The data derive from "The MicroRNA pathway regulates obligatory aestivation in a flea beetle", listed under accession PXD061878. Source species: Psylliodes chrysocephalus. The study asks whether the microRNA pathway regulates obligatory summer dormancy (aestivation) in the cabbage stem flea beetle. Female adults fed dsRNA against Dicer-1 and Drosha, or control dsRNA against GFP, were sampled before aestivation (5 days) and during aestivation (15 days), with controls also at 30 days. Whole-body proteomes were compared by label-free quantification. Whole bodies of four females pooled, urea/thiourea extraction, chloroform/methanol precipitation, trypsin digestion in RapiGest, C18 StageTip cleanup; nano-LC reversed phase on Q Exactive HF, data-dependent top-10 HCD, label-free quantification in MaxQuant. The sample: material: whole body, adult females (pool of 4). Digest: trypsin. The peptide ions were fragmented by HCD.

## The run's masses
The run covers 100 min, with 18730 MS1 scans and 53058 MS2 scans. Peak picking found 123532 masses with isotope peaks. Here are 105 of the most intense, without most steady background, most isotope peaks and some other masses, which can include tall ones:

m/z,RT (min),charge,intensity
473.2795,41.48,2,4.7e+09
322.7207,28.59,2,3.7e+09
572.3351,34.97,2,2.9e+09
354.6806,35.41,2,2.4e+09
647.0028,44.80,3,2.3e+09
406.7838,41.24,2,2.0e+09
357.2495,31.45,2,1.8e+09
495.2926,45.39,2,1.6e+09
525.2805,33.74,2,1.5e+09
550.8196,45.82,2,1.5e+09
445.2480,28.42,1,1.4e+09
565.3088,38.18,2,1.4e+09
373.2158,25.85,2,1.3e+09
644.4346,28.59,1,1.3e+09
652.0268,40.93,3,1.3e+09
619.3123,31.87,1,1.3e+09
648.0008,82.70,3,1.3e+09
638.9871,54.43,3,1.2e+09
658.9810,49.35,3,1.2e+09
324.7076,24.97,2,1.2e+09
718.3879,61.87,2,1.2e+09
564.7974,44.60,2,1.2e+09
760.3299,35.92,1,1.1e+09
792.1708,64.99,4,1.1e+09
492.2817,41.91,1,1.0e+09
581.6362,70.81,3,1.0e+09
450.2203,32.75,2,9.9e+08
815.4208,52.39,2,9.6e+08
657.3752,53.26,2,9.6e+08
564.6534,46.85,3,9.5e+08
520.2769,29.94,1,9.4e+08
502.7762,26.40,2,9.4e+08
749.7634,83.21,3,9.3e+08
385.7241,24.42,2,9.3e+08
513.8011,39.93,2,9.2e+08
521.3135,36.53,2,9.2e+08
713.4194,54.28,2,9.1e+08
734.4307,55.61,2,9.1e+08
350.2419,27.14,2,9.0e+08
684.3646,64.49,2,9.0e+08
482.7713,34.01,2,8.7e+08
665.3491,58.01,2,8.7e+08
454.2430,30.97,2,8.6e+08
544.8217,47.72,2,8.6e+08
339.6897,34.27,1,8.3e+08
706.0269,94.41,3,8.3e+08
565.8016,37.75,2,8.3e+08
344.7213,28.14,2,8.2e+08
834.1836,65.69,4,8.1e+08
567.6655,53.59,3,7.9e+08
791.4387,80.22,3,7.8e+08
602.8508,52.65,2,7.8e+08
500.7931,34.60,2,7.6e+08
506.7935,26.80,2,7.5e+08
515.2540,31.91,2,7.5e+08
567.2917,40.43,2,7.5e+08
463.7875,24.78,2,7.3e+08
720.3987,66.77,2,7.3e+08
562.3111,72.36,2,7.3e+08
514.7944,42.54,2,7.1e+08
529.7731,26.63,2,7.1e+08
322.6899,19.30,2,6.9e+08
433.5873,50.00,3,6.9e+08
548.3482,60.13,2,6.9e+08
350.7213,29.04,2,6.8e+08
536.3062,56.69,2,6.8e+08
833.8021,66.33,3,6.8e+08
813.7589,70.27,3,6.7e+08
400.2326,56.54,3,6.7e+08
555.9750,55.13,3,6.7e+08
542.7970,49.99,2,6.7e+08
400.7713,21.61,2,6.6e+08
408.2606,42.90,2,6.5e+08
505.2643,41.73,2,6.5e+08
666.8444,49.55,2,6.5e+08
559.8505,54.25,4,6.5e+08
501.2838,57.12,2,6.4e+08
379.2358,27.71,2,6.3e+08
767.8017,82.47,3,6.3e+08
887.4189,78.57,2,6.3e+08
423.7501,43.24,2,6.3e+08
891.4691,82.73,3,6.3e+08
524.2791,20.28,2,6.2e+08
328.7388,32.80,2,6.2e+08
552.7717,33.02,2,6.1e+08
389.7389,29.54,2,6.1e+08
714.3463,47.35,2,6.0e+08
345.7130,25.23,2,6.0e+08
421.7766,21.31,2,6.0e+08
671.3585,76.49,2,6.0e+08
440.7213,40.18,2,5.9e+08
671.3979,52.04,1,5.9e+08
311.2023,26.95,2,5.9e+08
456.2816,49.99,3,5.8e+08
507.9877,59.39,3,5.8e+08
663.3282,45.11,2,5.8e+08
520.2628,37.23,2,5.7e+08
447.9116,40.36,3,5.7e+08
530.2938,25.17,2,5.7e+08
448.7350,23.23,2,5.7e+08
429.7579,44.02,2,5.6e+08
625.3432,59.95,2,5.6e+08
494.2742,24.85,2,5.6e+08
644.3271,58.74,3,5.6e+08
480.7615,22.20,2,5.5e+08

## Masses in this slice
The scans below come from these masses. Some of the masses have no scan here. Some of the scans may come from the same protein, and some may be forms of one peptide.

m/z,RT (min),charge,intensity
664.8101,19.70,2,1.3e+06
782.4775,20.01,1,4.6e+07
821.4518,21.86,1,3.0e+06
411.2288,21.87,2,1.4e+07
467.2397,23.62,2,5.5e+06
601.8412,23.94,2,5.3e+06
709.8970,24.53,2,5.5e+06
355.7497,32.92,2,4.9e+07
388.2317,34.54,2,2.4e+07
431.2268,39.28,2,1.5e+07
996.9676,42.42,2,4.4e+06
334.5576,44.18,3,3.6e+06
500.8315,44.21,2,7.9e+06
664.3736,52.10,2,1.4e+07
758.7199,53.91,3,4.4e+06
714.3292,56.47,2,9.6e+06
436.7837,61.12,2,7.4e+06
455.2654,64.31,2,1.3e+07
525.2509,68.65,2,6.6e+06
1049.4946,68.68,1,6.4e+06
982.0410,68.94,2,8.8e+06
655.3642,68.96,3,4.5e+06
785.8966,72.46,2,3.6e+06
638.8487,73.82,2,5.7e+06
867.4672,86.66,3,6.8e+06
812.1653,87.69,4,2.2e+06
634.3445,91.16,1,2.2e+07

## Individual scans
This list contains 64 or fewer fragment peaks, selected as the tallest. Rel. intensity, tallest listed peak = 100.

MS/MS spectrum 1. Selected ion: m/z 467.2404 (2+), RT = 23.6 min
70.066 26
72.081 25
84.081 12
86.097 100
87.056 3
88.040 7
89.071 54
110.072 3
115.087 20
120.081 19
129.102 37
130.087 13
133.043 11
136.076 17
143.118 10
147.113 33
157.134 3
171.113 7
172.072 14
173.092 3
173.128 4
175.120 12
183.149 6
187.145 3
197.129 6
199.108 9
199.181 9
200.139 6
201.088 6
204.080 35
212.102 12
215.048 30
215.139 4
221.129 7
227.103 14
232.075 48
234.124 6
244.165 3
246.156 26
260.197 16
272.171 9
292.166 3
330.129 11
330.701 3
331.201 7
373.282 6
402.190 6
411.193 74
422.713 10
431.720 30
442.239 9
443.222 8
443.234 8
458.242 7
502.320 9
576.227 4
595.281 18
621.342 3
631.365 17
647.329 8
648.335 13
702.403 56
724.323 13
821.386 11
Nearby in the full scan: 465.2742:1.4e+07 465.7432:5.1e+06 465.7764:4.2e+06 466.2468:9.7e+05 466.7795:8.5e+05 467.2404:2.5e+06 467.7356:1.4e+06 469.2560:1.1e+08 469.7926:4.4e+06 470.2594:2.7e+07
First choice: AC(cam)AEELLK
Match probability: 0.99
Peak labels:
70.066 26 unknown
72.081 25 unknown
84.081 12 imm(K-NH3)
86.097 100 imm(L/I)
87.056 3 unknown
88.040 7 unknown
89.071 54 unknown
110.072 3 unknown
115.087 20 unknown
120.081 19 unknown
129.102 37 y1-H2O
130.087 13 y1-NH3
133.043 11 imm(C(cam))
136.076 17 unknown
143.118 10 unknown
147.113 33 y1
157.134 3 unknown
171.113 7 unknown
172.072 14 unknown
173.092 3 unknown
173.128 4 unknown
175.120 12 unknown
183.149 6 unknown
187.145 3 unknown
197.129 6 unknown
199.108 9 unknown
199.181 9 unknown
200.139 6 unknown
201.088 6 unknown
204.080 35 a2
212.102 12 unknown
215.048 30 unknown
215.139 4 unknown
221.129 7 unknown
227.103 14 unknown
232.075 48 b2
234.124 6 unknown
244.165 3 unknown
246.156 26 unknown
260.197 16 y2
272.171 9 unknown
292.166 3 unknown
330.129 11 AEE internal
330.701 3 unknown
331.201 7 unknown
373.282 6 y3
402.190 6 unknown
411.193 74 unknown
422.713 10 y7-H2O++
431.720 30 y7++
442.239 9 unknown
443.222 8 unknown
443.234 8 unknown
458.242 7 unknown
502.320 9 y4
576.227 4 unknown
595.281 18 unknown
621.342 3 unknown
631.365 17 y5
647.329 8 unknown
648.335 13 unknown
702.403 56 y6
724.323 13 unknown
821.386 11 unknown

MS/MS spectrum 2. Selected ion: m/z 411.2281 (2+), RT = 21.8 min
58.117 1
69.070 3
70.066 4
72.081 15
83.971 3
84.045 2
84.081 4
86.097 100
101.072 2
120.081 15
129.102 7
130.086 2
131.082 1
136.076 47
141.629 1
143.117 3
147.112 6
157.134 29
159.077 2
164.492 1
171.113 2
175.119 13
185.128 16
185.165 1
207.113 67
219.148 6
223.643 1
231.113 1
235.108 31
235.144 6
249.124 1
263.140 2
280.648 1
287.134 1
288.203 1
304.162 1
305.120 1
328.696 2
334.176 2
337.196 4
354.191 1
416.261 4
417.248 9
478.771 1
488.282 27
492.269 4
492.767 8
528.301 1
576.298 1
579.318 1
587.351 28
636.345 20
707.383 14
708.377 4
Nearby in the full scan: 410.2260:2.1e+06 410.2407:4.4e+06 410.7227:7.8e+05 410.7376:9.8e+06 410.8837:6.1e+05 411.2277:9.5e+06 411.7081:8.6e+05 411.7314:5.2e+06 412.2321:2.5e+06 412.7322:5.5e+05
First choice: AYVALER
Match probability: 0.95
Peak labels:
58.117 1 unknown
69.070 3 unknown
70.066 4 unknown
72.081 15 imm(V)
83.971 3 unknown
84.045 2 imm(E-H2O)
84.081 4 unknown
86.097 100 imm(L/I)
101.072 2 unknown
120.081 15 unknown
129.102 7 unknown
130.086 2 unknown
131.082 1 unknown
136.076 47 imm(Y)
141.629 1 unknown
143.117 3 VA-CO internal
147.112 6 unknown
157.134 29 AL-CO internal
159.077 2 unknown
164.492 1 unknown
171.113 2 VA internal
175.119 13 y1
185.128 16 AL internal
185.165 1 unknown
207.113 67 a2
219.148 6 unknown
223.643 1 unknown
231.113 1 unknown
235.108 31 b2
235.144 6 YV-CO internal
249.124 1 unknown
263.140 2 YV internal
280.648 1 unknown
287.134 1 y2-NH3
288.203 1 unknown
304.162 1 y2
305.120 1 unknown
328.696 2 unknown
334.176 2 b3
337.196 4 unknown
354.191 1 unknown
416.261 4 unknown
417.248 9 y3
478.771 1 unknown
488.282 27 y4
492.269 4 unknown
492.767 8 unknown
528.301 1 unknown
576.298 1 unknown
579.318 1 unknown
587.351 28 y5
636.345 20 unknown
707.383 14 unknown
708.377 4 unknown

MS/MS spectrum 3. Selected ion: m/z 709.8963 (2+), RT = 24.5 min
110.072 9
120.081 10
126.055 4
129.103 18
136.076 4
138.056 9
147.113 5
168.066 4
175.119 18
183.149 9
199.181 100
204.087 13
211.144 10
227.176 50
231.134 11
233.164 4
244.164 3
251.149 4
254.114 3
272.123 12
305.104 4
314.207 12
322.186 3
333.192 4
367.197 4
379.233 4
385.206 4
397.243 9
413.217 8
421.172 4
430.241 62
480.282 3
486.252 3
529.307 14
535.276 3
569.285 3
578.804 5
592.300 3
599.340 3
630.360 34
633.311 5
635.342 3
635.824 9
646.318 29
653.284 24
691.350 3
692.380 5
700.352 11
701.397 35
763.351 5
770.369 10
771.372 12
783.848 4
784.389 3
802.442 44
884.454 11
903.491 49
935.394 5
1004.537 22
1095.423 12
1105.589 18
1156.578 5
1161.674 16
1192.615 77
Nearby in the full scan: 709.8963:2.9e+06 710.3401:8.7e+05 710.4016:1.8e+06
First choice: IISTTTTATVPASR
Match probability: 0.99
Peak labels:
110.072 9 unknown
120.081 10 unknown
126.055 4 unknown
129.103 18 unknown
136.076 4 unknown
138.056 9 unknown
147.113 5 unknown
168.066 4 unknown
175.119 18 y1
183.149 9 unknown
199.181 100 a2
204.087 13 unknown
211.144 10 unknown
227.176 50 b2
231.134 11 unknown
233.164 4 unknown
244.164 3 unknown
251.149 4 unknown
254.114 3 unknown
272.123 12 unknown
305.104 4 unknown
314.207 12 b3
322.186 3 unknown
333.192 4 y3
367.197 4 unknown
379.233 4 unknown
385.206 4 unknown
397.243 9 b4-H2O
413.217 8 y4-NH3
421.172 4 unknown
430.241 62 y4
480.282 3 unknown
486.252 3 unknown
529.307 14 y5
535.276 3 unknown
569.285 3 unknown
578.804 5 unknown
592.300 3 unknown
599.340 3 b6-H2O
630.360 34 y6
633.311 5 unknown
635.342 3 unknown
635.824 9 unknown
646.318 29 unknown
653.284 24 unknown
691.350 3 unknown
692.380 5 unknown
700.352 11 unknown
701.397 35 y7
763.351 5 unknown
770.369 10 unknown
771.372 12 unknown
783.848 4 unknown
784.389 3 unknown
802.442 44 y8
884.454 11 unknown
903.491 49 y9
935.394 5 unknown
1004.537 22 y10
1095.423 12 unknown
1105.589 18 y11
1156.578 5 unknown
1161.674 16 unknown
1192.615 77 y12

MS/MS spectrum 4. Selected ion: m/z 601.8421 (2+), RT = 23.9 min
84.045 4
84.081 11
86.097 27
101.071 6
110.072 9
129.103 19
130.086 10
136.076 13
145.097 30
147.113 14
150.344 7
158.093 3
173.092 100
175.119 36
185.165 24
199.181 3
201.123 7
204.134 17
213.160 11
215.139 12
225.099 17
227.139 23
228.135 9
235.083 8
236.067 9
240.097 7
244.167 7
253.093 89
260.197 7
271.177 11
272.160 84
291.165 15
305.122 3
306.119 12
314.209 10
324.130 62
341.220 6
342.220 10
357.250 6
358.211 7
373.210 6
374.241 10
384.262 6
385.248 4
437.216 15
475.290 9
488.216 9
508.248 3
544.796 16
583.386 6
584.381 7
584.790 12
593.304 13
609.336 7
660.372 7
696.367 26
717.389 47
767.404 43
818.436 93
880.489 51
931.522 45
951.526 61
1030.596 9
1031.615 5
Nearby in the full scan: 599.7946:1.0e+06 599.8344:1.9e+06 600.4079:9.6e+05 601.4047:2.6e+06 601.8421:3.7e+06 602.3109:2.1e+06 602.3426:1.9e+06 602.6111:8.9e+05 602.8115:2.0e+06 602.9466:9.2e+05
First choice: TAVITGANTGIGK
Match probability: 0.99
Peak labels:
84.045 4 unknown
84.081 11 imm(K-NH3)
86.097 27 imm(L/I)
101.071 6 unknown
110.072 9 unknown
129.103 19 y1-H2O
130.086 10 y1-NH3
136.076 13 unknown
145.097 30 a2
147.113 14 y1
150.344 7 unknown
158.093 3 unknown
173.092 100 b2
175.119 36 unknown
185.165 24 VI-CO internal
199.181 3 unknown
201.123 7 unknown
204.134 17 y2
213.160 11 VI internal
215.139 12 IT internal
225.099 17 unknown
227.139 23 unknown
228.135 9 GIG internal
235.083 8 unknown
236.067 9 unknown
240.097 7 unknown
244.167 7 a3
253.093 89 unknown
260.197 7 unknown
271.177 11 unknown
272.160 84 b3
291.165 15 unknown
305.122 3 unknown
306.119 12 unknown
314.209 10 VIT internal
324.130 62 unknown
341.220 6 unknown
342.220 10 unknown
357.250 6 a4
358.211 7 unknown
373.210 6 unknown
374.241 10 y4
384.262 6 unknown
385.248 4 b4
437.216 15 unknown
475.290 9 y5
488.216 9 unknown
508.248 3 unknown
544.796 16 unknown
583.386 6 unknown
584.381 7 unknown
584.790 12 unknown
593.304 13 unknown
609.336 7 unknown
660.372 7 y7
696.367 26 unknown
717.389 47 y8
767.404 43 unknown
818.436 93 y9
880.489 51 unknown
931.522 45 y10
951.526 61 unknown
1030.596 9 y11
1031.615 5 unknown
Probably co-isolated: DHALASYSAIR (2+), giving 175.119 [y1], 253.093 [b2], 324.130 [b3], 437.216 [b4], 508.248 [b5], 609.336 [y5], 696.367 [y6], 767.404 [y7], 880.489 [y8], 951.526 [y9]

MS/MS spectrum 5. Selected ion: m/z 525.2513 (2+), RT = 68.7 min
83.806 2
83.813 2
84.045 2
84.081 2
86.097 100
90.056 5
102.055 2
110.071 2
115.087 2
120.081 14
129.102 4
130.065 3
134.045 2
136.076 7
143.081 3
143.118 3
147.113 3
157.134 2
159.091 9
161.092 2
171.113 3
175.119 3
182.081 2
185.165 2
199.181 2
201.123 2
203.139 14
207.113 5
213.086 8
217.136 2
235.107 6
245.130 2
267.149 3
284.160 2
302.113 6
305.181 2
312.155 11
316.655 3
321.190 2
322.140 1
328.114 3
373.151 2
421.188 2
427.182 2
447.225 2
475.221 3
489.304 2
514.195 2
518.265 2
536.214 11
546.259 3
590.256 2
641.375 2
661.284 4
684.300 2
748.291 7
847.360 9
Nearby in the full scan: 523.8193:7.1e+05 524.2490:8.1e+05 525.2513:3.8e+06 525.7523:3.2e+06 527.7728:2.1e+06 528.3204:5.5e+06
First choice: YAWDPDVIA
Match probability: 0.99
Peak labels:
83.806 2 unknown
83.813 2 unknown
84.045 2 unknown
84.081 2 unknown
86.097 100 imm(L/I)
90.056 5 y1
102.055 2 unknown
110.071 2 unknown
115.087 2 unknown
120.081 14 unknown
129.102 4 unknown
130.065 3 unknown
134.045 2 unknown
136.076 7 imm(Y)
143.081 3 unknown
143.118 3 unknown
147.113 3 unknown
157.134 2 unknown
159.091 9 imm(W)
161.092 2 unknown
171.113 3 unknown
175.119 3 unknown
182.081 2 unknown
185.165 2 unknown
199.181 2 unknown
201.123 2 unknown
203.139 14 y2
207.113 5 a2
213.086 8 DP internal
217.136 2 unknown
235.107 6 b2
245.130 2 unknown
267.149 3 unknown
284.160 2 unknown
302.113 6 WD internal
305.181 2 unknown
312.155 11 PDV internal
316.655 3 unknown
321.190 2 unknown
322.140 1 unknown
328.114 3 DPD internal
373.151 2 AWD internal
421.188 2 b3
427.182 2 DPDV internal
447.225 2 unknown
475.221 3 unknown
489.304 2 unknown
514.195 2 WDPD internal
518.265 2 unknown
536.214 11 b4
546.259 3 unknown
590.256 2 unknown
641.375 2 unknown
661.284 4 unknown
684.300 2 unknown
748.291 7 b6
847.360 9 b7

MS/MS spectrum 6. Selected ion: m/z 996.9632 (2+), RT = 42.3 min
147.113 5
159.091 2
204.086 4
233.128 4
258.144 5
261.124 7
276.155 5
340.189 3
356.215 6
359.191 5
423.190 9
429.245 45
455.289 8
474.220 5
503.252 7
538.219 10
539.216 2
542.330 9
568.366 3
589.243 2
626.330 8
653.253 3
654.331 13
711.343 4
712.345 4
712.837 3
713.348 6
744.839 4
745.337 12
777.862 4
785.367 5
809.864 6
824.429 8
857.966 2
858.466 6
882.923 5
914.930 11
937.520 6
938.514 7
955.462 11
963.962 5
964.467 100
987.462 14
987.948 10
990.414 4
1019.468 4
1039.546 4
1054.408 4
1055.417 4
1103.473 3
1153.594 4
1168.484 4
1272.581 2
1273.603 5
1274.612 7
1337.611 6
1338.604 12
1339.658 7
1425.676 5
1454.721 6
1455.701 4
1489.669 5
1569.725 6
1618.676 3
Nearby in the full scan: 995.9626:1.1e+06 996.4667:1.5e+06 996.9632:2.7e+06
First choice: unidentified

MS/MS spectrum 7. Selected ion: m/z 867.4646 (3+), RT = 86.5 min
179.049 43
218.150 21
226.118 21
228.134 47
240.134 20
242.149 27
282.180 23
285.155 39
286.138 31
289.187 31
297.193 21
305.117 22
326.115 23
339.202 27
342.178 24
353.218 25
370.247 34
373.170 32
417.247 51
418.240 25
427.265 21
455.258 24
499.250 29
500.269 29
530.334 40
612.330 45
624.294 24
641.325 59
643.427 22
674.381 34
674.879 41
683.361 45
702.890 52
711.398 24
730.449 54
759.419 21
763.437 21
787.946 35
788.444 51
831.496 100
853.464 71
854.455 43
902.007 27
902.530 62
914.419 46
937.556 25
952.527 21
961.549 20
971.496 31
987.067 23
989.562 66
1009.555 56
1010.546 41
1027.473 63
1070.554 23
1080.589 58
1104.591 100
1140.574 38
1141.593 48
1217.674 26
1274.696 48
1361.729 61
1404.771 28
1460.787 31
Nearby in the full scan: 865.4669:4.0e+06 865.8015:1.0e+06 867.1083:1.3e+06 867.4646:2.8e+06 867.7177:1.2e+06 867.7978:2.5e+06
First choice: ADVQNISGELIVSGLDSATSLIQAAK
Match probability: 0.99
Peak labels:
179.049 43 unknown
218.150 21 y2
226.118 21 unknown
228.134 47 unknown
240.134 20 unknown
242.149 27 unknown
282.180 23 unknown
285.155 39 unknown
286.138 31 b3
289.187 31 y3
297.193 21 unknown
305.117 22 unknown
326.115 23 unknown
339.202 27 unknown
342.178 24 VQN internal
353.218 25 unknown
370.247 34 unknown
373.170 32 SGLD internal
417.247 51 y4
418.240 25 unknown
427.265 21 unknown
455.258 24 unknown
499.250 29 unknown
500.269 29 unknown
530.334 40 y5
612.330 45 unknown
624.294 24 b6-NH3
641.325 59 b6
643.427 22 unknown
674.381 34 unknown
674.879 41 unknown
683.361 45 unknown
702.890 52 unknown
711.398 24 unknown
730.449 54 y7
759.419 21 unknown
763.437 21 unknown
787.946 35 unknown
788.444 51 unknown
831.496 100 y8
853.464 71 unknown
854.455 43 unknown
902.007 27 unknown
902.530 62 y9
914.419 46 b9
937.556 25 unknown
952.527 21 unknown
961.549 20 unknown
971.496 31 unknown
987.067 23 unknown
989.562 66 y10
1009.555 56 unknown
1010.546 41 unknown
1027.473 63 unknown
1070.554 23 unknown
1080.589 58 unknown
1104.591 100 y11
1140.574 38 unknown
1141.593 48 unknown
1217.674 26 y12
1274.696 48 y13
1361.729 61 y14
1404.771 28 unknown
1460.787 31 y15

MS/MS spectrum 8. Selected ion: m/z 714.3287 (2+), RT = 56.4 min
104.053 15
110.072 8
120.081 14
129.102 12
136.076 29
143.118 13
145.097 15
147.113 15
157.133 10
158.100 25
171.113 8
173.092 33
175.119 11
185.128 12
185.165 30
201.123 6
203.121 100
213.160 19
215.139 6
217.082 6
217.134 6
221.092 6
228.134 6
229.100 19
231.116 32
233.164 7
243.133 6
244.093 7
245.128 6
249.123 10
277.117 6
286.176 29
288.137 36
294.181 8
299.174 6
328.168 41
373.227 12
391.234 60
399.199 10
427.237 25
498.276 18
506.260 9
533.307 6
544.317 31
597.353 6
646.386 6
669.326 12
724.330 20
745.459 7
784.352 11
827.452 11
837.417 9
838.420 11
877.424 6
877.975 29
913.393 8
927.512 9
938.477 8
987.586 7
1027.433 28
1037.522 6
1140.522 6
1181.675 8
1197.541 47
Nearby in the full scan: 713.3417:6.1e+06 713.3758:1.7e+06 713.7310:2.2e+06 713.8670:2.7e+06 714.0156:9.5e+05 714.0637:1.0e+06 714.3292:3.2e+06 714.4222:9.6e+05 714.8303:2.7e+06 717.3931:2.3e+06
First choice: MVGLNEDYDPFK
Match probability: 0.99
Peak labels:
104.053 15 imm(M)
110.072 8 unknown
120.081 14 imm(F)
129.102 12 y1-H2O
136.076 29 imm(Y)
143.118 13 GL-CO internal
145.097 15 unknown
147.113 15 y1
157.133 10 unknown
158.100 25 unknown
171.113 8 GL internal
173.092 33 unknown
175.119 11 unknown
185.128 12 unknown
185.165 30 unknown
201.123 6 unknown
203.121 100 a2
213.160 19 unknown
215.139 6 unknown
217.082 6 unknown
217.134 6 PF-CO internal
221.092 6 unknown
228.134 6 LN internal
229.100 19 unknown
231.116 32 b2
233.164 7 unknown
243.133 6 unknown
244.093 7 NE internal
245.128 6 PF internal
249.123 10 unknown
277.117 6 unknown
286.176 29 unknown
288.137 36 b3
294.181 8 y2
299.174 6 unknown
328.168 41 unknown
373.227 12 unknown
391.234 60 y3
399.199 10 unknown
427.237 25 unknown
498.276 18 unknown
506.260 9 y4
533.307 6 unknown
544.317 31 unknown
597.353 6 unknown
646.386 6 unknown
669.326 12 y5
724.330 20 unknown
745.459 7 unknown
784.352 11 y6
827.452 11 unknown
837.417 9 unknown
838.420 11 unknown
877.424 6 unknown
877.975 29 unknown
913.393 8 y7
927.512 9 unknown
938.477 8 unknown
987.586 7 unknown
1027.433 28 y8
1037.522 6 unknown
1140.522 6 y9
1181.675 8 unknown
1197.541 47 y10

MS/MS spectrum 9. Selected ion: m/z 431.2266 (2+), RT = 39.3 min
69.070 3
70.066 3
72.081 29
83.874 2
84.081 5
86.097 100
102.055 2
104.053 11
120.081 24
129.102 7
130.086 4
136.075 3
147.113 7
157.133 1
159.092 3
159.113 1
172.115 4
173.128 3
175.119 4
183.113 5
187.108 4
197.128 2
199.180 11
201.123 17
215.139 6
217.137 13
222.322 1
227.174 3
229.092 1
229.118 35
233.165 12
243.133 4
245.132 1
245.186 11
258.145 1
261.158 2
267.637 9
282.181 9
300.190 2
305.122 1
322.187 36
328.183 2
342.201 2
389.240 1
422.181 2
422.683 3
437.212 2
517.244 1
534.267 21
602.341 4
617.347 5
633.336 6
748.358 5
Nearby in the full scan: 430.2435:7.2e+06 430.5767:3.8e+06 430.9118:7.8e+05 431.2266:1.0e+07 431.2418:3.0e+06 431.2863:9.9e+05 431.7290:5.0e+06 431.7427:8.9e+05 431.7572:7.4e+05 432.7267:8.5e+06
First choice: IDVPDFR
Match probability: 0.99
Peak labels:
69.070 3 unknown
70.066 3 imm(P)
72.081 29 imm(V)
83.874 2 unknown
84.081 5 unknown
86.097 100 imm(L/I)
102.055 2 unknown
104.053 11 unknown
120.081 24 imm(F)
129.102 7 unknown
130.086 4 unknown
136.075 3 unknown
147.113 7 unknown
157.133 1 unknown
159.092 3 unknown
159.113 1 unknown
172.115 4 unknown
173.128 3 unknown
175.119 4 y1
183.113 5 unknown
187.108 4 unknown
197.128 2 VP internal
199.180 11 unknown
201.123 17 a2
215.139 6 unknown
217.137 13 unknown
222.322 1 unknown
227.174 3 unknown
229.092 1 unknown
229.118 35 b2
233.165 12 unknown
243.133 4 unknown
245.132 1 unknown
245.186 11 unknown
258.145 1 unknown
261.158 2 unknown
267.637 9 y4++
282.181 9 unknown
300.190 2 a3
305.122 1 unknown
322.187 36 y2
328.183 2 b3
342.201 2 unknown
389.240 1 unknown
422.181 2 unknown
422.683 3 unknown
437.212 2 y3
517.244 1 y4-NH3
534.267 21 y4
602.341 4 unknown
617.347 5 unknown
633.336 6 y5
748.358 5 y6

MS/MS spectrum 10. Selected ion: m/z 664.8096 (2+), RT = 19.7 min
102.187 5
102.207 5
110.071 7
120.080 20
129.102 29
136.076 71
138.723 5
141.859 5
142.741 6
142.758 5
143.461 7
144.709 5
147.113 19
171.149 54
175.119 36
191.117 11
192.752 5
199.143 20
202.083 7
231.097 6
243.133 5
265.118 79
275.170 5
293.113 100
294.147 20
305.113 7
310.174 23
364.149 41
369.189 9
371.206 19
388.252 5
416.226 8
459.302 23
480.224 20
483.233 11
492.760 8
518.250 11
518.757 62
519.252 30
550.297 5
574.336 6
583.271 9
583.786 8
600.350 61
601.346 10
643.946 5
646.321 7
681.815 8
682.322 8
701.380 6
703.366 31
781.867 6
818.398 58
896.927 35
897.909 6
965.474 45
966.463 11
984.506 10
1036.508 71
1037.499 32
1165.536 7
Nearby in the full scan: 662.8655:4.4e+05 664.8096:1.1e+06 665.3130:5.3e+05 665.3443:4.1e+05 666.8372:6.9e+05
First choice: YEAFDEDGKVR
Match probability: 0.99
Peak labels:
102.187 5 unknown
102.207 5 unknown
110.071 7 unknown
120.080 20 imm(F)
129.102 29 unknown
136.076 71 imm(Y)
138.723 5 unknown
141.859 5 unknown
142.741 6 unknown
142.758 5 unknown
143.461 7 unknown
144.709 5 unknown
147.113 19 unknown
171.149 54 unknown
175.119 36 y1
191.117 11 unknown
192.752 5 unknown
199.143 20 unknown
202.083 7 unknown
231.097 6 unknown
243.133 5 unknown
265.118 79 a2
275.170 5 unknown
293.113 100 b2
294.147 20 unknown
305.113 7 unknown
310.174 23 unknown
364.149 41 b3
369.189 9 unknown
371.206 19 unknown
388.252 5 unknown
416.226 8 unknown
459.302 23 y4
480.224 20 unknown
483.233 11 y8++
492.760 8 unknown
518.250 11 unknown
518.757 62 y9++
519.252 30 unknown
550.297 5 unknown
574.336 6 y5
583.271 9 y10++
583.786 8 unknown
600.350 61 unknown
601.346 10 unknown
643.946 5 unknown
646.321 7 unknown
681.815 8 unknown
682.322 8 unknown
701.380 6 unknown
703.366 31 y6
781.867 6 unknown
818.398 58 y7
896.927 35 unknown
897.909 6 unknown
965.474 45 y8
966.463 11 unknown
984.506 10 unknown
1036.508 71 y9
1037.499 32 unknown
1165.536 7 y10

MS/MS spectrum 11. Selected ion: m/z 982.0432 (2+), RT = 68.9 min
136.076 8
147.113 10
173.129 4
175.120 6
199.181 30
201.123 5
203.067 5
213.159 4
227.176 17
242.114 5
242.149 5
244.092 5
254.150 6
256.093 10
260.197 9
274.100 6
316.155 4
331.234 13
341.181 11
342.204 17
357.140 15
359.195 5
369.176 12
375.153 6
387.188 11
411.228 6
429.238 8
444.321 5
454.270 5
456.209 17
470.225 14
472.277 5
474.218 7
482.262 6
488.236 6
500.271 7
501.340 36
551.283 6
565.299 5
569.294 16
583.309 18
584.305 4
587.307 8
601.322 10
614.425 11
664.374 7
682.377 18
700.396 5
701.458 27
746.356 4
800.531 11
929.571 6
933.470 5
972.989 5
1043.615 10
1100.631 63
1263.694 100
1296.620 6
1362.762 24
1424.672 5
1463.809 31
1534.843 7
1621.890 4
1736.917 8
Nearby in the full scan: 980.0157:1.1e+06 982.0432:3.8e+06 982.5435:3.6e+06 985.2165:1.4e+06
First choice: LIDSATVYGNEVSIGLALK
Match probability: 0.99
Peak labels:
136.076 8 imm(Y)
147.113 10 y1
173.129 4 TV-CO internal
175.120 6 unknown
199.181 30 a2
201.123 5 TV internal
203.067 5 DS internal
213.159 4 unknown
227.176 17 b2
242.114 5 unknown
242.149 5 GLA internal
244.092 5 NE internal
254.150 6 unknown
256.093 10 unknown
260.197 9 y2
274.100 6 unknown
316.155 4 unknown
331.234 13 y3
341.181 11 unknown
342.204 17 b3
357.140 15 unknown
359.195 5 SATV internal
369.176 12 unknown
375.153 6 DSAT internal
387.188 11 IDSA internal
411.228 6 b4-H2O
429.238 8 b4
444.321 5 y4
454.270 5 unknown
456.209 17 unknown
470.225 14 unknown
472.277 5 a5
474.218 7 unknown
482.262 6 b5-H2O
488.236 6 unknown
500.271 7 b5
501.340 36 y5
551.283 6 unknown
565.299 5 unknown
569.294 16 unknown
583.309 18 b6-H2O
584.305 4 unknown
587.307 8 unknown
601.322 10 b6
614.425 11 y6
664.374 7 unknown
682.377 18 b7-H2O
700.396 5 b7
701.458 27 y7
746.356 4 unknown
800.531 11 y8
929.571 6 y9
933.470 5 unknown
972.989 5 unknown
1043.615 10 y10
1100.631 63 y11
1263.694 100 y12
1296.620 6 unknown
1362.762 24 y13
1424.672 5 unknown
1463.809 31 y14
1534.843 7 y15
1621.890 4 y16
1736.917 8 y17

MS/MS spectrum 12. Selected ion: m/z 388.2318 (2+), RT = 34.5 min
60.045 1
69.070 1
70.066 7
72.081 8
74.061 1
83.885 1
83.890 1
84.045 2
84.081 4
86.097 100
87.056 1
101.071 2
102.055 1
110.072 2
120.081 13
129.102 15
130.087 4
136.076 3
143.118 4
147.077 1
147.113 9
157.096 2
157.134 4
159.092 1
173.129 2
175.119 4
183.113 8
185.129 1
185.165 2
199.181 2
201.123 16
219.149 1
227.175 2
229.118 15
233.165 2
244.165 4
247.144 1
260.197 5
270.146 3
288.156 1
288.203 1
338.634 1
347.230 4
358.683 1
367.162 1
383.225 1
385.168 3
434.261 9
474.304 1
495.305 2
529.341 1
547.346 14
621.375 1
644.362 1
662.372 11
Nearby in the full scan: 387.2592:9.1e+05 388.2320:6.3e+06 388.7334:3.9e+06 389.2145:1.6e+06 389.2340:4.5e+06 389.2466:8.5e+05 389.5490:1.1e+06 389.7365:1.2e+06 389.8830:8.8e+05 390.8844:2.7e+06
First choice: LDLSSLK
Match probability: 0.90
Peak labels:
60.045 1 imm(S)
69.070 1 unknown
70.066 7 unknown
72.081 8 unknown
74.061 1 unknown
83.885 1 unknown
83.890 1 unknown
84.045 2 unknown
84.081 4 imm(K-NH3)
86.097 100 imm(L/I)
87.056 1 unknown
101.071 2 unknown
102.055 1 unknown
110.072 2 unknown
120.081 13 unknown
129.102 15 y1-H2O
130.087 4 y1-NH3
136.076 3 unknown
143.118 4 unknown
147.077 1 unknown
147.113 9 y1
157.096 2 unknown
157.134 4 unknown
159.092 1 unknown
173.129 2 unknown
175.119 4 unknown
183.113 8 unknown
185.129 1 unknown
185.165 2 unknown
199.181 2 unknown
201.123 16 a2
219.149 1 unknown
227.175 2 unknown
229.118 15 b2
233.165 2 unknown
244.165 4 unknown
247.144 1 unknown
260.197 5 y2
270.146 3 LSS-H2O internal
288.156 1 LSS internal
288.203 1 unknown
338.634 1 unknown
347.230 4 y3
358.683 1 unknown
367.162 1 unknown
383.225 1 unknown
385.168 3 unknown
434.261 9 y4
474.304 1 unknown
495.305 2 unknown
529.341 1 unknown
547.346 14 y5
621.375 1 unknown
644.362 1 y6-H2O
662.372 11 y6

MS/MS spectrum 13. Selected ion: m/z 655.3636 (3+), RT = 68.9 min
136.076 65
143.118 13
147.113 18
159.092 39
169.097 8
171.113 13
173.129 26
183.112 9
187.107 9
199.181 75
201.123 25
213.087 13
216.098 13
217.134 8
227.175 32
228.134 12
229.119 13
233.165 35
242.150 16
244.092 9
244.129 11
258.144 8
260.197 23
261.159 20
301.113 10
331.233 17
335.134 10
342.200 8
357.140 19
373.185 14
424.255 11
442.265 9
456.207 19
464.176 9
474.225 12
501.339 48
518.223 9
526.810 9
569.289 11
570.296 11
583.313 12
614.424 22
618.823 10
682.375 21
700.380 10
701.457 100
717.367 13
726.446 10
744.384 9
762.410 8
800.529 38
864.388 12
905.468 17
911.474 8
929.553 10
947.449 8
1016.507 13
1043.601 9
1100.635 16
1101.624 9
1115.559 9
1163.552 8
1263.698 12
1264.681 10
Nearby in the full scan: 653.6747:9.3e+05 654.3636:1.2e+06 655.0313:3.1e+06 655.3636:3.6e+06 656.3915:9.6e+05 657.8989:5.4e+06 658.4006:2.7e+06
First choice: LIDSATVYGNEVSIGLALK isolated at M+1
Match probability: 0.99
Peak labels:
136.076 65 imm(Y)
143.118 13 IG-CO internal
147.113 18 y1
159.092 39 unknown
169.097 8 VS-H2O internal
171.113 13 IG internal
173.129 26 TV-CO internal
183.112 9 TV-H2O internal
187.107 9 VS internal
199.181 75 a2
201.123 25 TV internal
213.087 13 unknown
216.098 13 NE-CO internal
217.134 8 unknown
227.175 32 b2
228.134 12 unknown
229.119 13 ID internal
233.165 35 unknown
242.150 16 GLA internal
244.092 9 NE internal
244.129 11 unknown
258.144 8 SIG internal
260.197 23 y2
261.159 20 unknown
301.113 10 GNE internal
331.233 17 y3
335.134 10 YGN internal
342.200 8 b3
357.140 19 unknown
373.185 14 unknown
424.255 11 unknown
442.265 9 unknown
456.207 19 unknown
464.176 9 YGNE internal
474.225 12 unknown
501.339 48 y5
518.223 9 unknown
526.810 9 unknown
569.289 11 unknown
570.296 11 unknown
583.313 12 b6-H2O
614.424 22 y6
618.823 10 unknown
682.375 21 b7-H2O
700.380 10 b7
701.457 100 y7
717.367 13 unknown
726.446 10 unknown
744.384 9 unknown
762.410 8 unknown
800.529 38 y8
864.388 12 unknown
905.468 17 unknown
911.474 8 unknown
929.553 10 y9
947.449 8 unknown
1016.507 13 b10-H2O
1043.601 9 y10
1100.635 16 y11
1101.624 9 unknown
1115.559 9 unknown
1163.552 8 b11
1263.698 12 y12
1264.681 10 unknown

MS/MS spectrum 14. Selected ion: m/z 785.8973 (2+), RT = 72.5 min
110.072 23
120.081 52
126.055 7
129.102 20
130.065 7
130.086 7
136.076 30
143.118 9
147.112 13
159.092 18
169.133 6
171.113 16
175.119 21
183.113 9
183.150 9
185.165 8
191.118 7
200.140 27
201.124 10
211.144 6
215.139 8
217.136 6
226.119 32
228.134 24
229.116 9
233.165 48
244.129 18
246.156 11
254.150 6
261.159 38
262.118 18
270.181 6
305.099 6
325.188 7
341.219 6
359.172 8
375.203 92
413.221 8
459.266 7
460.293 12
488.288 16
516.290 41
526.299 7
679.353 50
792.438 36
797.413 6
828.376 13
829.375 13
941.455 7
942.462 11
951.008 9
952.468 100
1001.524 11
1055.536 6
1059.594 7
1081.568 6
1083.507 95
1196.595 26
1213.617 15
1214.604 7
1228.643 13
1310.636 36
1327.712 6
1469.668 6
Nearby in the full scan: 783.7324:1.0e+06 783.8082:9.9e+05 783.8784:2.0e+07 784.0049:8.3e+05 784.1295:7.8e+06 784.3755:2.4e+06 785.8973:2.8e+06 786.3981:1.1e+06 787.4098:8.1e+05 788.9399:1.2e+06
First choice: LFNLMC(cam)LYGNVAR
Match probability: 0.99
Peak labels:
110.072 23 unknown
120.081 52 imm(F)
126.055 7 unknown
129.102 20 unknown
130.065 7 unknown
130.086 7 unknown
136.076 30 imm(Y)
143.118 9 VA-CO internal
147.112 13 unknown
159.092 18 unknown
169.133 6 unknown
171.113 16 VA internal
175.119 21 y1
183.113 9 unknown
183.150 9 unknown
185.165 8 unknown
191.118 7 unknown
200.140 27 NL-CO internal
201.124 10 unknown
211.144 6 unknown
215.139 8 unknown
217.136 6 unknown
226.119 32 unknown
228.134 24 NL internal
229.116 9 unknown
233.165 48 a2
244.129 18 unknown
246.156 11 y2
254.150 6 unknown
261.159 38 b2
262.118 18 FN internal
270.181 6 unknown
305.099 6 unknown
325.188 7 unknown
341.219 6 unknown
359.172 8 unknown
375.203 92 b3
413.221 8 unknown
459.266 7 y4
460.293 12 a4
488.288 16 b4
516.290 41 y5
526.299 7 unknown
679.353 50 y6
792.438 36 y7
797.413 6 unknown
828.376 13 unknown
829.375 13 unknown
941.455 7 unknown
942.462 11 unknown
951.008 9 unknown
952.468 100 y8
1001.524 11 unknown
1055.536 6 unknown
1059.594 7 unknown
1081.568 6 unknown
1083.507 95 y9
1196.595 26 y10
1213.617 15 unknown
1214.604 7 unknown
1228.643 13 unknown
1310.636 36 y11
1327.712 6 unknown
1469.668 6 unknown

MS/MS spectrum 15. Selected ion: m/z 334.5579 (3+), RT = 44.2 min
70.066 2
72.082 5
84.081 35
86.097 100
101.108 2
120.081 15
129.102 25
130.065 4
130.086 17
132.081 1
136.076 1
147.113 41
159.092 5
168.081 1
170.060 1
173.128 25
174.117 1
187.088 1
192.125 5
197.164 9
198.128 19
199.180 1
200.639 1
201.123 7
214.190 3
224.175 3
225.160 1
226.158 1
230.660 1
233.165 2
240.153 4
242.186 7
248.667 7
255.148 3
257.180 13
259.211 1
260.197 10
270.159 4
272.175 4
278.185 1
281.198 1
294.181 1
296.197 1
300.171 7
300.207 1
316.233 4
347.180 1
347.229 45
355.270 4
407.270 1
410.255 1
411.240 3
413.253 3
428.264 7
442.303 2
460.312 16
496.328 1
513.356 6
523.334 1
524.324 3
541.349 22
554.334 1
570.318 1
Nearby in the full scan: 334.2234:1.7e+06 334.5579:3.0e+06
First choice: KLWLISLK isolated at M+1
Match probability: 0.99
Peak labels:
70.066 2 unknown
72.082 5 unknown
84.081 35 imm(K-NH3)
86.097 100 imm(L/I)
101.108 2 a1
120.081 15 unknown
129.102 25 y1-H2O
130.065 4 unknown
130.086 17 y1-NH3
132.081 1 unknown
136.076 1 unknown
147.113 41 y1
159.092 5 imm(W)
168.081 1 unknown
170.060 1 unknown
173.128 25 IS-CO internal
174.117 1 y3++
187.088 1 unknown
192.125 5 unknown
197.164 9 unknown
198.128 19 unknown
199.180 1 unknown
200.639 1 unknown
201.123 7 IS internal
214.190 3 a2
224.175 3 b2-H2O
225.160 1 b2-NH3
226.158 1 unknown
230.660 1 y4++
233.165 2 unknown
240.153 4 unknown
242.186 7 b2
248.667 7 unknown
255.148 3 unknown
257.180 13 unknown
259.211 1 unknown
260.197 10 y2
270.159 4 unknown
272.175 4 LW-CO internal
278.185 1 unknown
281.198 1 unknown
294.181 1 unknown
296.197 1 unknown
300.171 7 LW internal
300.207 1 unknown
316.233 4 unknown
347.180 1 unknown
347.229 45 y3
355.270 4 unknown
407.270 1 unknown
410.255 1 b3-H2O
411.240 3 b3-NH3
413.253 3 LWL internal
428.264 7 b3
442.303 2 y4-H2O
460.312 16 y4
496.328 1 unknown
513.356 6 a4
523.334 1 b4-H2O
524.324 3 b4-NH3
541.349 22 b4
554.334 1 unknown
570.318 1 unknown

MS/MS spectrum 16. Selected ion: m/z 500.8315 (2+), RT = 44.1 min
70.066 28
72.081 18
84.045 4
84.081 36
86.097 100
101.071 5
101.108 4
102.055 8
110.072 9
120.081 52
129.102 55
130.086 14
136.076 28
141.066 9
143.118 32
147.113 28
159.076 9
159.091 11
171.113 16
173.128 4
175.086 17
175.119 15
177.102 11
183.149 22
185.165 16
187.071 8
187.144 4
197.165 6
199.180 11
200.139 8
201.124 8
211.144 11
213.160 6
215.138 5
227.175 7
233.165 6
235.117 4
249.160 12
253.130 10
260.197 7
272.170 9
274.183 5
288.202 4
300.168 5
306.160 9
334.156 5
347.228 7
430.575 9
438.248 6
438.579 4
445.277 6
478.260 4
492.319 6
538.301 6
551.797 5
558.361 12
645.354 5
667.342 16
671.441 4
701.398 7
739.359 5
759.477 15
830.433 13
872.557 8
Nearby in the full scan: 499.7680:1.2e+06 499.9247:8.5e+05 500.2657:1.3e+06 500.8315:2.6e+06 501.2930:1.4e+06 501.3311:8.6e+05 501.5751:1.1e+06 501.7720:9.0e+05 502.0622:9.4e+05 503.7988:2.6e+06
First choice: KLWLISLK
Match probability: 0.99
Peak labels:
70.066 28 unknown
72.081 18 unknown
84.045 4 unknown
84.081 36 imm(K-NH3)
86.097 100 imm(L/I)
101.071 5 unknown
101.108 4 a1
102.055 8 unknown
110.072 9 unknown
120.081 52 unknown
129.102 55 y1-H2O
130.086 14 y1-NH3
136.076 28 unknown
141.066 9 unknown
143.118 32 unknown
147.113 28 y1
159.076 9 unknown
159.091 11 imm(W)
171.113 16 unknown
173.128 4 unknown
175.086 17 unknown
175.119 15 unknown
177.102 11 unknown
183.149 22 unknown
185.165 16 unknown
187.071 8 unknown
187.144 4 unknown
197.165 6 unknown
199.180 11 unknown
200.139 8 unknown
201.124 8 unknown
211.144 11 unknown
213.160 6 unknown
215.138 5 unknown
227.175 7 unknown
233.165 6 unknown
235.117 4 unknown
249.160 12 unknown
253.130 10 unknown
260.197 7 y2
272.170 9 unknown
274.183 5 unknown
288.202 4 unknown
300.168 5 unknown
306.160 9 unknown
334.156 5 unknown
347.228 7 y3
430.575 9 unknown
438.248 6 unknown
438.579 4 unknown
445.277 6 unknown
478.260 4 unknown
492.319 6 precursor-NH3++
538.301 6 unknown
551.797 5 unknown
558.361 12 unknown
645.354 5 unknown
667.342 16 unknown
671.441 4 unknown
701.398 7 unknown
739.359 5 unknown
759.477 15 y6
830.433 13 unknown
872.557 8 y7

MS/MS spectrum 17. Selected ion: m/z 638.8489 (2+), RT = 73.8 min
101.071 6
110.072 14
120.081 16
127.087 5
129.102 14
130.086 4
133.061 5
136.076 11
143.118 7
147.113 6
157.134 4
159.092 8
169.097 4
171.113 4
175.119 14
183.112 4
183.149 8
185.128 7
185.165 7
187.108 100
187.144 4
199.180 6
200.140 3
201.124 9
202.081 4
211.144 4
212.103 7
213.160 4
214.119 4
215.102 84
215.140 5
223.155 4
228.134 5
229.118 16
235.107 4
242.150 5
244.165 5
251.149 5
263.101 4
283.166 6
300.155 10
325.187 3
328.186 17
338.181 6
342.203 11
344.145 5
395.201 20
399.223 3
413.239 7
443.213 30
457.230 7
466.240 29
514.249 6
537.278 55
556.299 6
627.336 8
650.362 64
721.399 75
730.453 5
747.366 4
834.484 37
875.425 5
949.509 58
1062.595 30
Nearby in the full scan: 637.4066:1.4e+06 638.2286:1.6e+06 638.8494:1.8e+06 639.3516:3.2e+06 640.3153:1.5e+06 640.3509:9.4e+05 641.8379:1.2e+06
First choice: DVLDLALAAGYR
Match probability: 0.99
Peak labels:
101.071 6 unknown
110.072 14 unknown
120.081 16 unknown
127.087 5 unknown
129.102 14 unknown
130.086 4 unknown
133.061 5 unknown
136.076 11 imm(Y)
143.118 7 unknown
147.113 6 unknown
157.134 4 LA-CO internal
159.092 8 unknown
169.097 4 unknown
171.113 4 unknown
175.119 14 y1
183.112 4 unknown
183.149 8 unknown
185.128 7 LA internal
185.165 7 VL-CO internal
187.108 100 a2
187.144 4 unknown
199.180 6 unknown
200.140 3 unknown
201.124 9 LD-CO internal
202.081 4 unknown
211.144 4 unknown
212.103 7 unknown
213.160 4 VL internal
214.119 4 unknown
215.102 84 b2
215.140 5 unknown
223.155 4 unknown
228.134 5 unknown
229.118 16 LD internal
235.107 4 unknown
242.150 5 unknown
244.165 5 unknown
251.149 5 unknown
263.101 4 unknown
283.166 6 unknown
300.155 10 DLA internal
325.187 3 unknown
328.186 17 b3
338.181 6 y2
342.203 11 LDL internal
344.145 5 unknown
395.201 20 y3
399.223 3 unknown
413.239 7 LDLA internal
443.213 30 b4
457.230 7 unknown
466.240 29 y4
514.249 6 unknown
537.278 55 y5
556.299 6 b5
627.336 8 b6
650.362 64 y6
721.399 75 y7
730.453 5 unknown
747.366 4 unknown
834.484 37 y8
875.425 5 unknown
949.509 58 y9
1062.595 30 y10

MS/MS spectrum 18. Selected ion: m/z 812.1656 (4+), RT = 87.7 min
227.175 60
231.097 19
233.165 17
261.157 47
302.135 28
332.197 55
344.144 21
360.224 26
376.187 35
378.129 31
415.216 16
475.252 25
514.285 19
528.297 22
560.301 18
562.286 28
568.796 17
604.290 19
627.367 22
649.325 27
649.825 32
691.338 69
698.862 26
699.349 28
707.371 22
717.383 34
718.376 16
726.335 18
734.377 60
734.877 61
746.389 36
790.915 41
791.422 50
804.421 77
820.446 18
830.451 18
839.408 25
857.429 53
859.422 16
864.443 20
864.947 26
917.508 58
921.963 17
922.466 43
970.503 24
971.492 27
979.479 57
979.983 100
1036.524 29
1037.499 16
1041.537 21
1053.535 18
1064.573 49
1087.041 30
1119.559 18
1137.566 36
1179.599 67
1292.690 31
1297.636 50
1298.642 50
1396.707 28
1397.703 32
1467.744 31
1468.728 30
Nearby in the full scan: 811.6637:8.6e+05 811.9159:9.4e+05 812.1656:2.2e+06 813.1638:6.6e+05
First choice: ILTEAVDDITTIDDFLAVSENHILEDVNK isolated at M+3
Match probability: 0.99
Peak labels:
227.175 60 b2
231.097 19 unknown
233.165 17 unknown
261.157 47 y2
302.135 28 TEA internal
332.197 55 FLA internal
344.144 21 DDI internal
360.224 26 y3
376.187 35 DFL internal
378.129 31 DDF internal
415.216 16 LTEA internal
475.252 25 y4
514.285 19 unknown
528.297 22 b5
560.301 18 unknown
562.286 28 unknown
568.796 17 unknown
604.290 19 y5
627.367 22 b6
649.325 27 y11++
649.825 32 y11++ iso1
691.338 69 unknown
698.862 26 y12++
699.349 28 unknown
707.371 22 unknown
717.383 34 y6
718.376 16 unknown
726.335 18 unknown
734.377 60 y13++
734.877 61 y13++ iso1
746.389 36 unknown
790.915 41 y14++
791.422 50 y14++ iso1
804.421 77 unknown
820.446 18 unknown
830.451 18 y7
839.408 25 b8-H2O
857.429 53 b8
859.422 16 unknown
864.443 20 y15++
864.947 26 y15++ iso1
917.508 58 unknown
921.963 17 y16++
922.466 43 y16++ iso1
970.503 24 b9
971.492 27 unknown
979.479 57 y17++
979.983 100 y17++ iso1
1036.524 29 unknown
1037.499 16 unknown
1041.537 21 unknown
1053.535 18 b10-H2O
1064.573 49 unknown
1087.041 30 unknown
1119.559 18 unknown
1137.566 36 unknown
1179.599 67 unknown
1292.690 31 unknown
1297.636 50 y11
1298.642 50 y11 iso1
1396.707 28 y12
1397.703 32 y12 iso1
1467.744 31 y13
1468.728 30 unknown

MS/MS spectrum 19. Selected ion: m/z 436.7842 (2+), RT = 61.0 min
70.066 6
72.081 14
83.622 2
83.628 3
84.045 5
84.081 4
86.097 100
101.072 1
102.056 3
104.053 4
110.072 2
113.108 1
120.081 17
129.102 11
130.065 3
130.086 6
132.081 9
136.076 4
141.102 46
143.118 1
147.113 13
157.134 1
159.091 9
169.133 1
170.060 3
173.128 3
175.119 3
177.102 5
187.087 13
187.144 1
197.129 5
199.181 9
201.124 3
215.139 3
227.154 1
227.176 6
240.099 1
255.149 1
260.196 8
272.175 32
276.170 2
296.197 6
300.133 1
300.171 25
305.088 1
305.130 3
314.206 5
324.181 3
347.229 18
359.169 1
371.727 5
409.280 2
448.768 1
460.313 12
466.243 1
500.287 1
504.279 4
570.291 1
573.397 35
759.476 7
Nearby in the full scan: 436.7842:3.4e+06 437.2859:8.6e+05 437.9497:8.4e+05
Relative to scan 16, this peptide measures about 128.09 Da lighter. The peaks in common include scan 16's y1, y2, y3 and y6.
First choice: LWLISLK
Match probability: 0.99
Peak labels:
70.066 6 unknown
72.081 14 unknown
83.622 2 unknown
83.628 3 unknown
84.045 5 unknown
84.081 4 imm(K-NH3)
86.097 100 imm(L/I)
101.072 1 unknown
102.056 3 unknown
104.053 4 unknown
110.072 2 unknown
113.108 1 unknown
120.081 17 unknown
129.102 11 y1-H2O
130.065 3 unknown
130.086 6 y1-NH3
132.081 9 unknown
136.076 4 unknown
141.102 46 unknown
143.118 1 unknown
147.113 13 y1
157.134 1 unknown
159.091 9 imm(W)
169.133 1 unknown
170.060 3 unknown
173.128 3 IS-CO internal
175.119 3 unknown
177.102 5 unknown
187.087 13 unknown
187.144 1 unknown
197.129 5 unknown
199.181 9 LI-CO internal
201.124 3 IS internal
215.139 3 unknown
227.154 1 unknown
227.176 6 LI internal
240.099 1 unknown
255.149 1 unknown
260.196 8 y2
272.175 32 a2
276.170 2 unknown
296.197 6 LIS-H2O internal
300.133 1 unknown
300.171 25 b2
305.088 1 unknown
305.130 3 unknown
314.206 5 LIS internal
324.181 3 unknown
347.229 18 y3
359.169 1 unknown
371.727 5 y6-NH3++
409.280 2 unknown
448.768 1 unknown
460.313 12 y4
466.243 1 unknown
500.287 1 WLIS internal
504.279 4 unknown
570.291 1 unknown
573.397 35 y5
759.476 7 y6

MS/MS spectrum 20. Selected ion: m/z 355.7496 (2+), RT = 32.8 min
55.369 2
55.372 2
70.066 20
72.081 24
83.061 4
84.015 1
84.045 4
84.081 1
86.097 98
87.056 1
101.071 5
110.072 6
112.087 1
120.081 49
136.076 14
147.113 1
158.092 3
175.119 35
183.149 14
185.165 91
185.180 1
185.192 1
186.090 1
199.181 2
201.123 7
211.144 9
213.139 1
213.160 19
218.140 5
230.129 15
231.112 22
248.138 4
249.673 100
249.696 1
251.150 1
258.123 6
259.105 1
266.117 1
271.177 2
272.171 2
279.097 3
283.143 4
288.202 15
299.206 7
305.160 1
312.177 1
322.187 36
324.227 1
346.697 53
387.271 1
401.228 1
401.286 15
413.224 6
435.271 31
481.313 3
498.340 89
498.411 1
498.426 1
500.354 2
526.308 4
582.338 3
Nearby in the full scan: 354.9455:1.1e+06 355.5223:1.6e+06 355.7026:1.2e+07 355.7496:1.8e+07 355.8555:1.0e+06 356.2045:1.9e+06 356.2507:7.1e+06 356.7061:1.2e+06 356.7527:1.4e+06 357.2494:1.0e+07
First choice: no confident match

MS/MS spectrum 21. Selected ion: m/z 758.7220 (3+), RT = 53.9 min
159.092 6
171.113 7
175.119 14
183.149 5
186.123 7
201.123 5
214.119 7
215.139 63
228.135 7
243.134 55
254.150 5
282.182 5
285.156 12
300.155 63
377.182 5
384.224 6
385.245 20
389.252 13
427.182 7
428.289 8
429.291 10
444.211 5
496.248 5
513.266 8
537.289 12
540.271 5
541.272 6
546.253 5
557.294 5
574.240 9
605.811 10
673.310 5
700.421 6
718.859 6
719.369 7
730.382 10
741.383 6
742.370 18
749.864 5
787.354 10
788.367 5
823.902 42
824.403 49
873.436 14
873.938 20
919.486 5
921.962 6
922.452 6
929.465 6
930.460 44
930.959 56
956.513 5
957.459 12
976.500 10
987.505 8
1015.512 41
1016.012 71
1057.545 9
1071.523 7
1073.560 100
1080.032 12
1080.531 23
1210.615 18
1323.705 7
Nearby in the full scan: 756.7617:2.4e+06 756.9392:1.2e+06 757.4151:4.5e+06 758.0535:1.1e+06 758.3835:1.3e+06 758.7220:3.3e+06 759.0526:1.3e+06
First choice: IEGINVYC(cam)LHPGSINTDLTR isolated at M+2
Match probability: 0.99
Peak labels:
159.092 6 unknown
171.113 7 GI internal
175.119 14 y1
183.149 5 unknown
186.123 7 y3-H2O++
201.123 5 SI internal
214.119 7 NV internal
215.139 63 a2
228.135 7 IN internal
243.134 55 b2
254.150 5 unknown
282.182 5 unknown
285.156 12 GIN internal
300.155 63 b3
377.182 5 NVY internal
384.224 6 GINV internal
385.245 20 unknown
389.252 13 y3
427.182 7 unknown
428.289 8 unknown
429.291 10 unknown
444.211 5 INTD internal
496.248 5 unknown
513.266 8 unknown
537.289 12 y10++
540.271 5 unknown
541.272 6 unknown
546.253 5 unknown
557.294 5 unknown
574.240 9 unknown
605.811 10 y11++
673.310 5 unknown
700.421 6 unknown
718.859 6 unknown
719.369 7 y6
730.382 10 unknown
741.383 6 unknown
742.370 18 y13++
749.864 5 unknown
787.354 10 unknown
788.367 5 unknown
823.902 42 y14++
824.403 49 y14++ iso1
873.436 14 y15++
873.938 20 y15++ iso1
919.486 5 y8
921.962 6 unknown
922.452 6 unknown
929.465 6 unknown
930.460 44 y16++
930.959 56 y16++ iso1
956.513 5 unknown
957.459 12 unknown
976.500 10 y9
987.505 8 unknown
1015.512 41 y18++
1016.012 71 y18++ iso1
1057.545 9 unknown
1071.523 7 y19-NH3++
1073.560 100 y10
1080.032 12 y19++
1080.531 23 y19++ iso1
1210.615 18 y11
1323.705 7 y12

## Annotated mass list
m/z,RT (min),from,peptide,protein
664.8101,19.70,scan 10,YEAFDEDGKVR,Uncharacterized protein (A0A9P0GBJ8)
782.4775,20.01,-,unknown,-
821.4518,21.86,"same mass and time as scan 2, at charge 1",AYVALER,NADP-dependent oxidoreductase domain-containing protein (A0A9P0GG91)
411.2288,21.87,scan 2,AYVALER,NADP-dependent oxidoreductase domain-containing protein (A0A9P0GG91)
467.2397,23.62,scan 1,AC(cam)AEELLK,Retinol dehydrogenase 11 (A0A9P0CYP2)
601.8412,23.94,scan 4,TAVITGANTGIGK,Retinol dehydrogenase 11 (A0A9P0CYP2)
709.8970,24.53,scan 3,IISTTTTATVPASR,Uncharacterized protein (A0A9P0GBJ8)
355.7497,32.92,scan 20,unknown,-
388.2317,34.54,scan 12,LDLSSLK,Retinol dehydrogenase 11 (A0A9P0CYP2)
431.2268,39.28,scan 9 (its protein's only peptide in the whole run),IDVPDFR,Integral membrane protein 2 (A0A9P0D4M8) (rests on one peptide)
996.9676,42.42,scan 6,unknown,-
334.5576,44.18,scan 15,KLWLISLK isolated at M+1,Retinol dehydrogenase 11 (A0A9P0CYP2)
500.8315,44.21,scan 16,KLWLISLK,Retinol dehydrogenase 11 (A0A9P0CYP2)
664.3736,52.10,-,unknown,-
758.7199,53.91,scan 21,IEGINVYC(cam)LHPGSINTDLTR isolated at M+2,Retinol dehydrogenase 11 (A0A9P0CYP2)
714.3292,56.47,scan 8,MVGLNEDYDPFK,Retinol dehydrogenase 11 (A0A9P0CYP2)
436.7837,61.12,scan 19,LWLISLK,Retinol dehydrogenase 11 (A0A9P0CYP2)
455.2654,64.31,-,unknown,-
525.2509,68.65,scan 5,YAWDPDVIA,NADP-dependent oxidoreductase domain-containing protein (A0A9P0GG91)
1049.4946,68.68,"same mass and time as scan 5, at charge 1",YAWDPDVIA,NADP-dependent oxidoreductase domain-containing protein (A0A9P0GG91)
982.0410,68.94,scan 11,LIDSATVYGNEVSIGLALK,NADP-dependent oxidoreductase domain-containing protein (A0A9P0GG91)
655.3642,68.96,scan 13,LIDSATVYGNEVSIGLALK isolated at M+1,NADP-dependent oxidoreductase domain-containing protein (A0A9P0GG91)
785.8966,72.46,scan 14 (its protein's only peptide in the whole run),LFNLMC(cam)LYGNVAR,RRM domain-containing protein (A0A9P0CGZ6) (rests on one peptide)
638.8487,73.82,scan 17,DVLDLALAAGYR,NADP-dependent oxidoreductase domain-containing protein (A0A9P0GG91)
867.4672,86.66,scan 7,ADVQNISGELIVSGLDSATSLIQAAK,Catenin alpha (A0A9P0CQ67)
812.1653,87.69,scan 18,ILTEAVDDITTIDDFLAVSENHILEDVNK isolated at M+3,Catenin alpha (A0A9P0CQ67)
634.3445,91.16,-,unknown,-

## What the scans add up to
- Scans 1, 4, 8, 12, 15, 16, 19 and 21: 7 peptides of Retinol dehydrogenase 11 (PSYICH_LOCUS10804, A0A9P0CYP2). These scans cover residues 19-31, 79-85, 89-96, 208-227 and 289-308 of its 313 residues.
- Scans 2, 5, 11, 13 and 17: 4 peptides of NADP-dependent oxidoreductase domain-containing protein (PSYICH_LOCUS9246, A0A9P0GG91). These scans cover residues 64-94, 122-128 and 227-235 of its 235 residues.
- Scans 3 and 10: 2 peptides of Uncharacterized protein (PSYICH_LOCUS8012, A0A9P0GBJ8). These scans cover residues 111-124 and 175-185 of its 235 residues.
- Scans 7 and 18: 2 peptides of Catenin alpha (PSYICH_LOCUS4580, A0A9P0CQ67). These scans cover residues 491-519 and 801-826 of its 907 residues.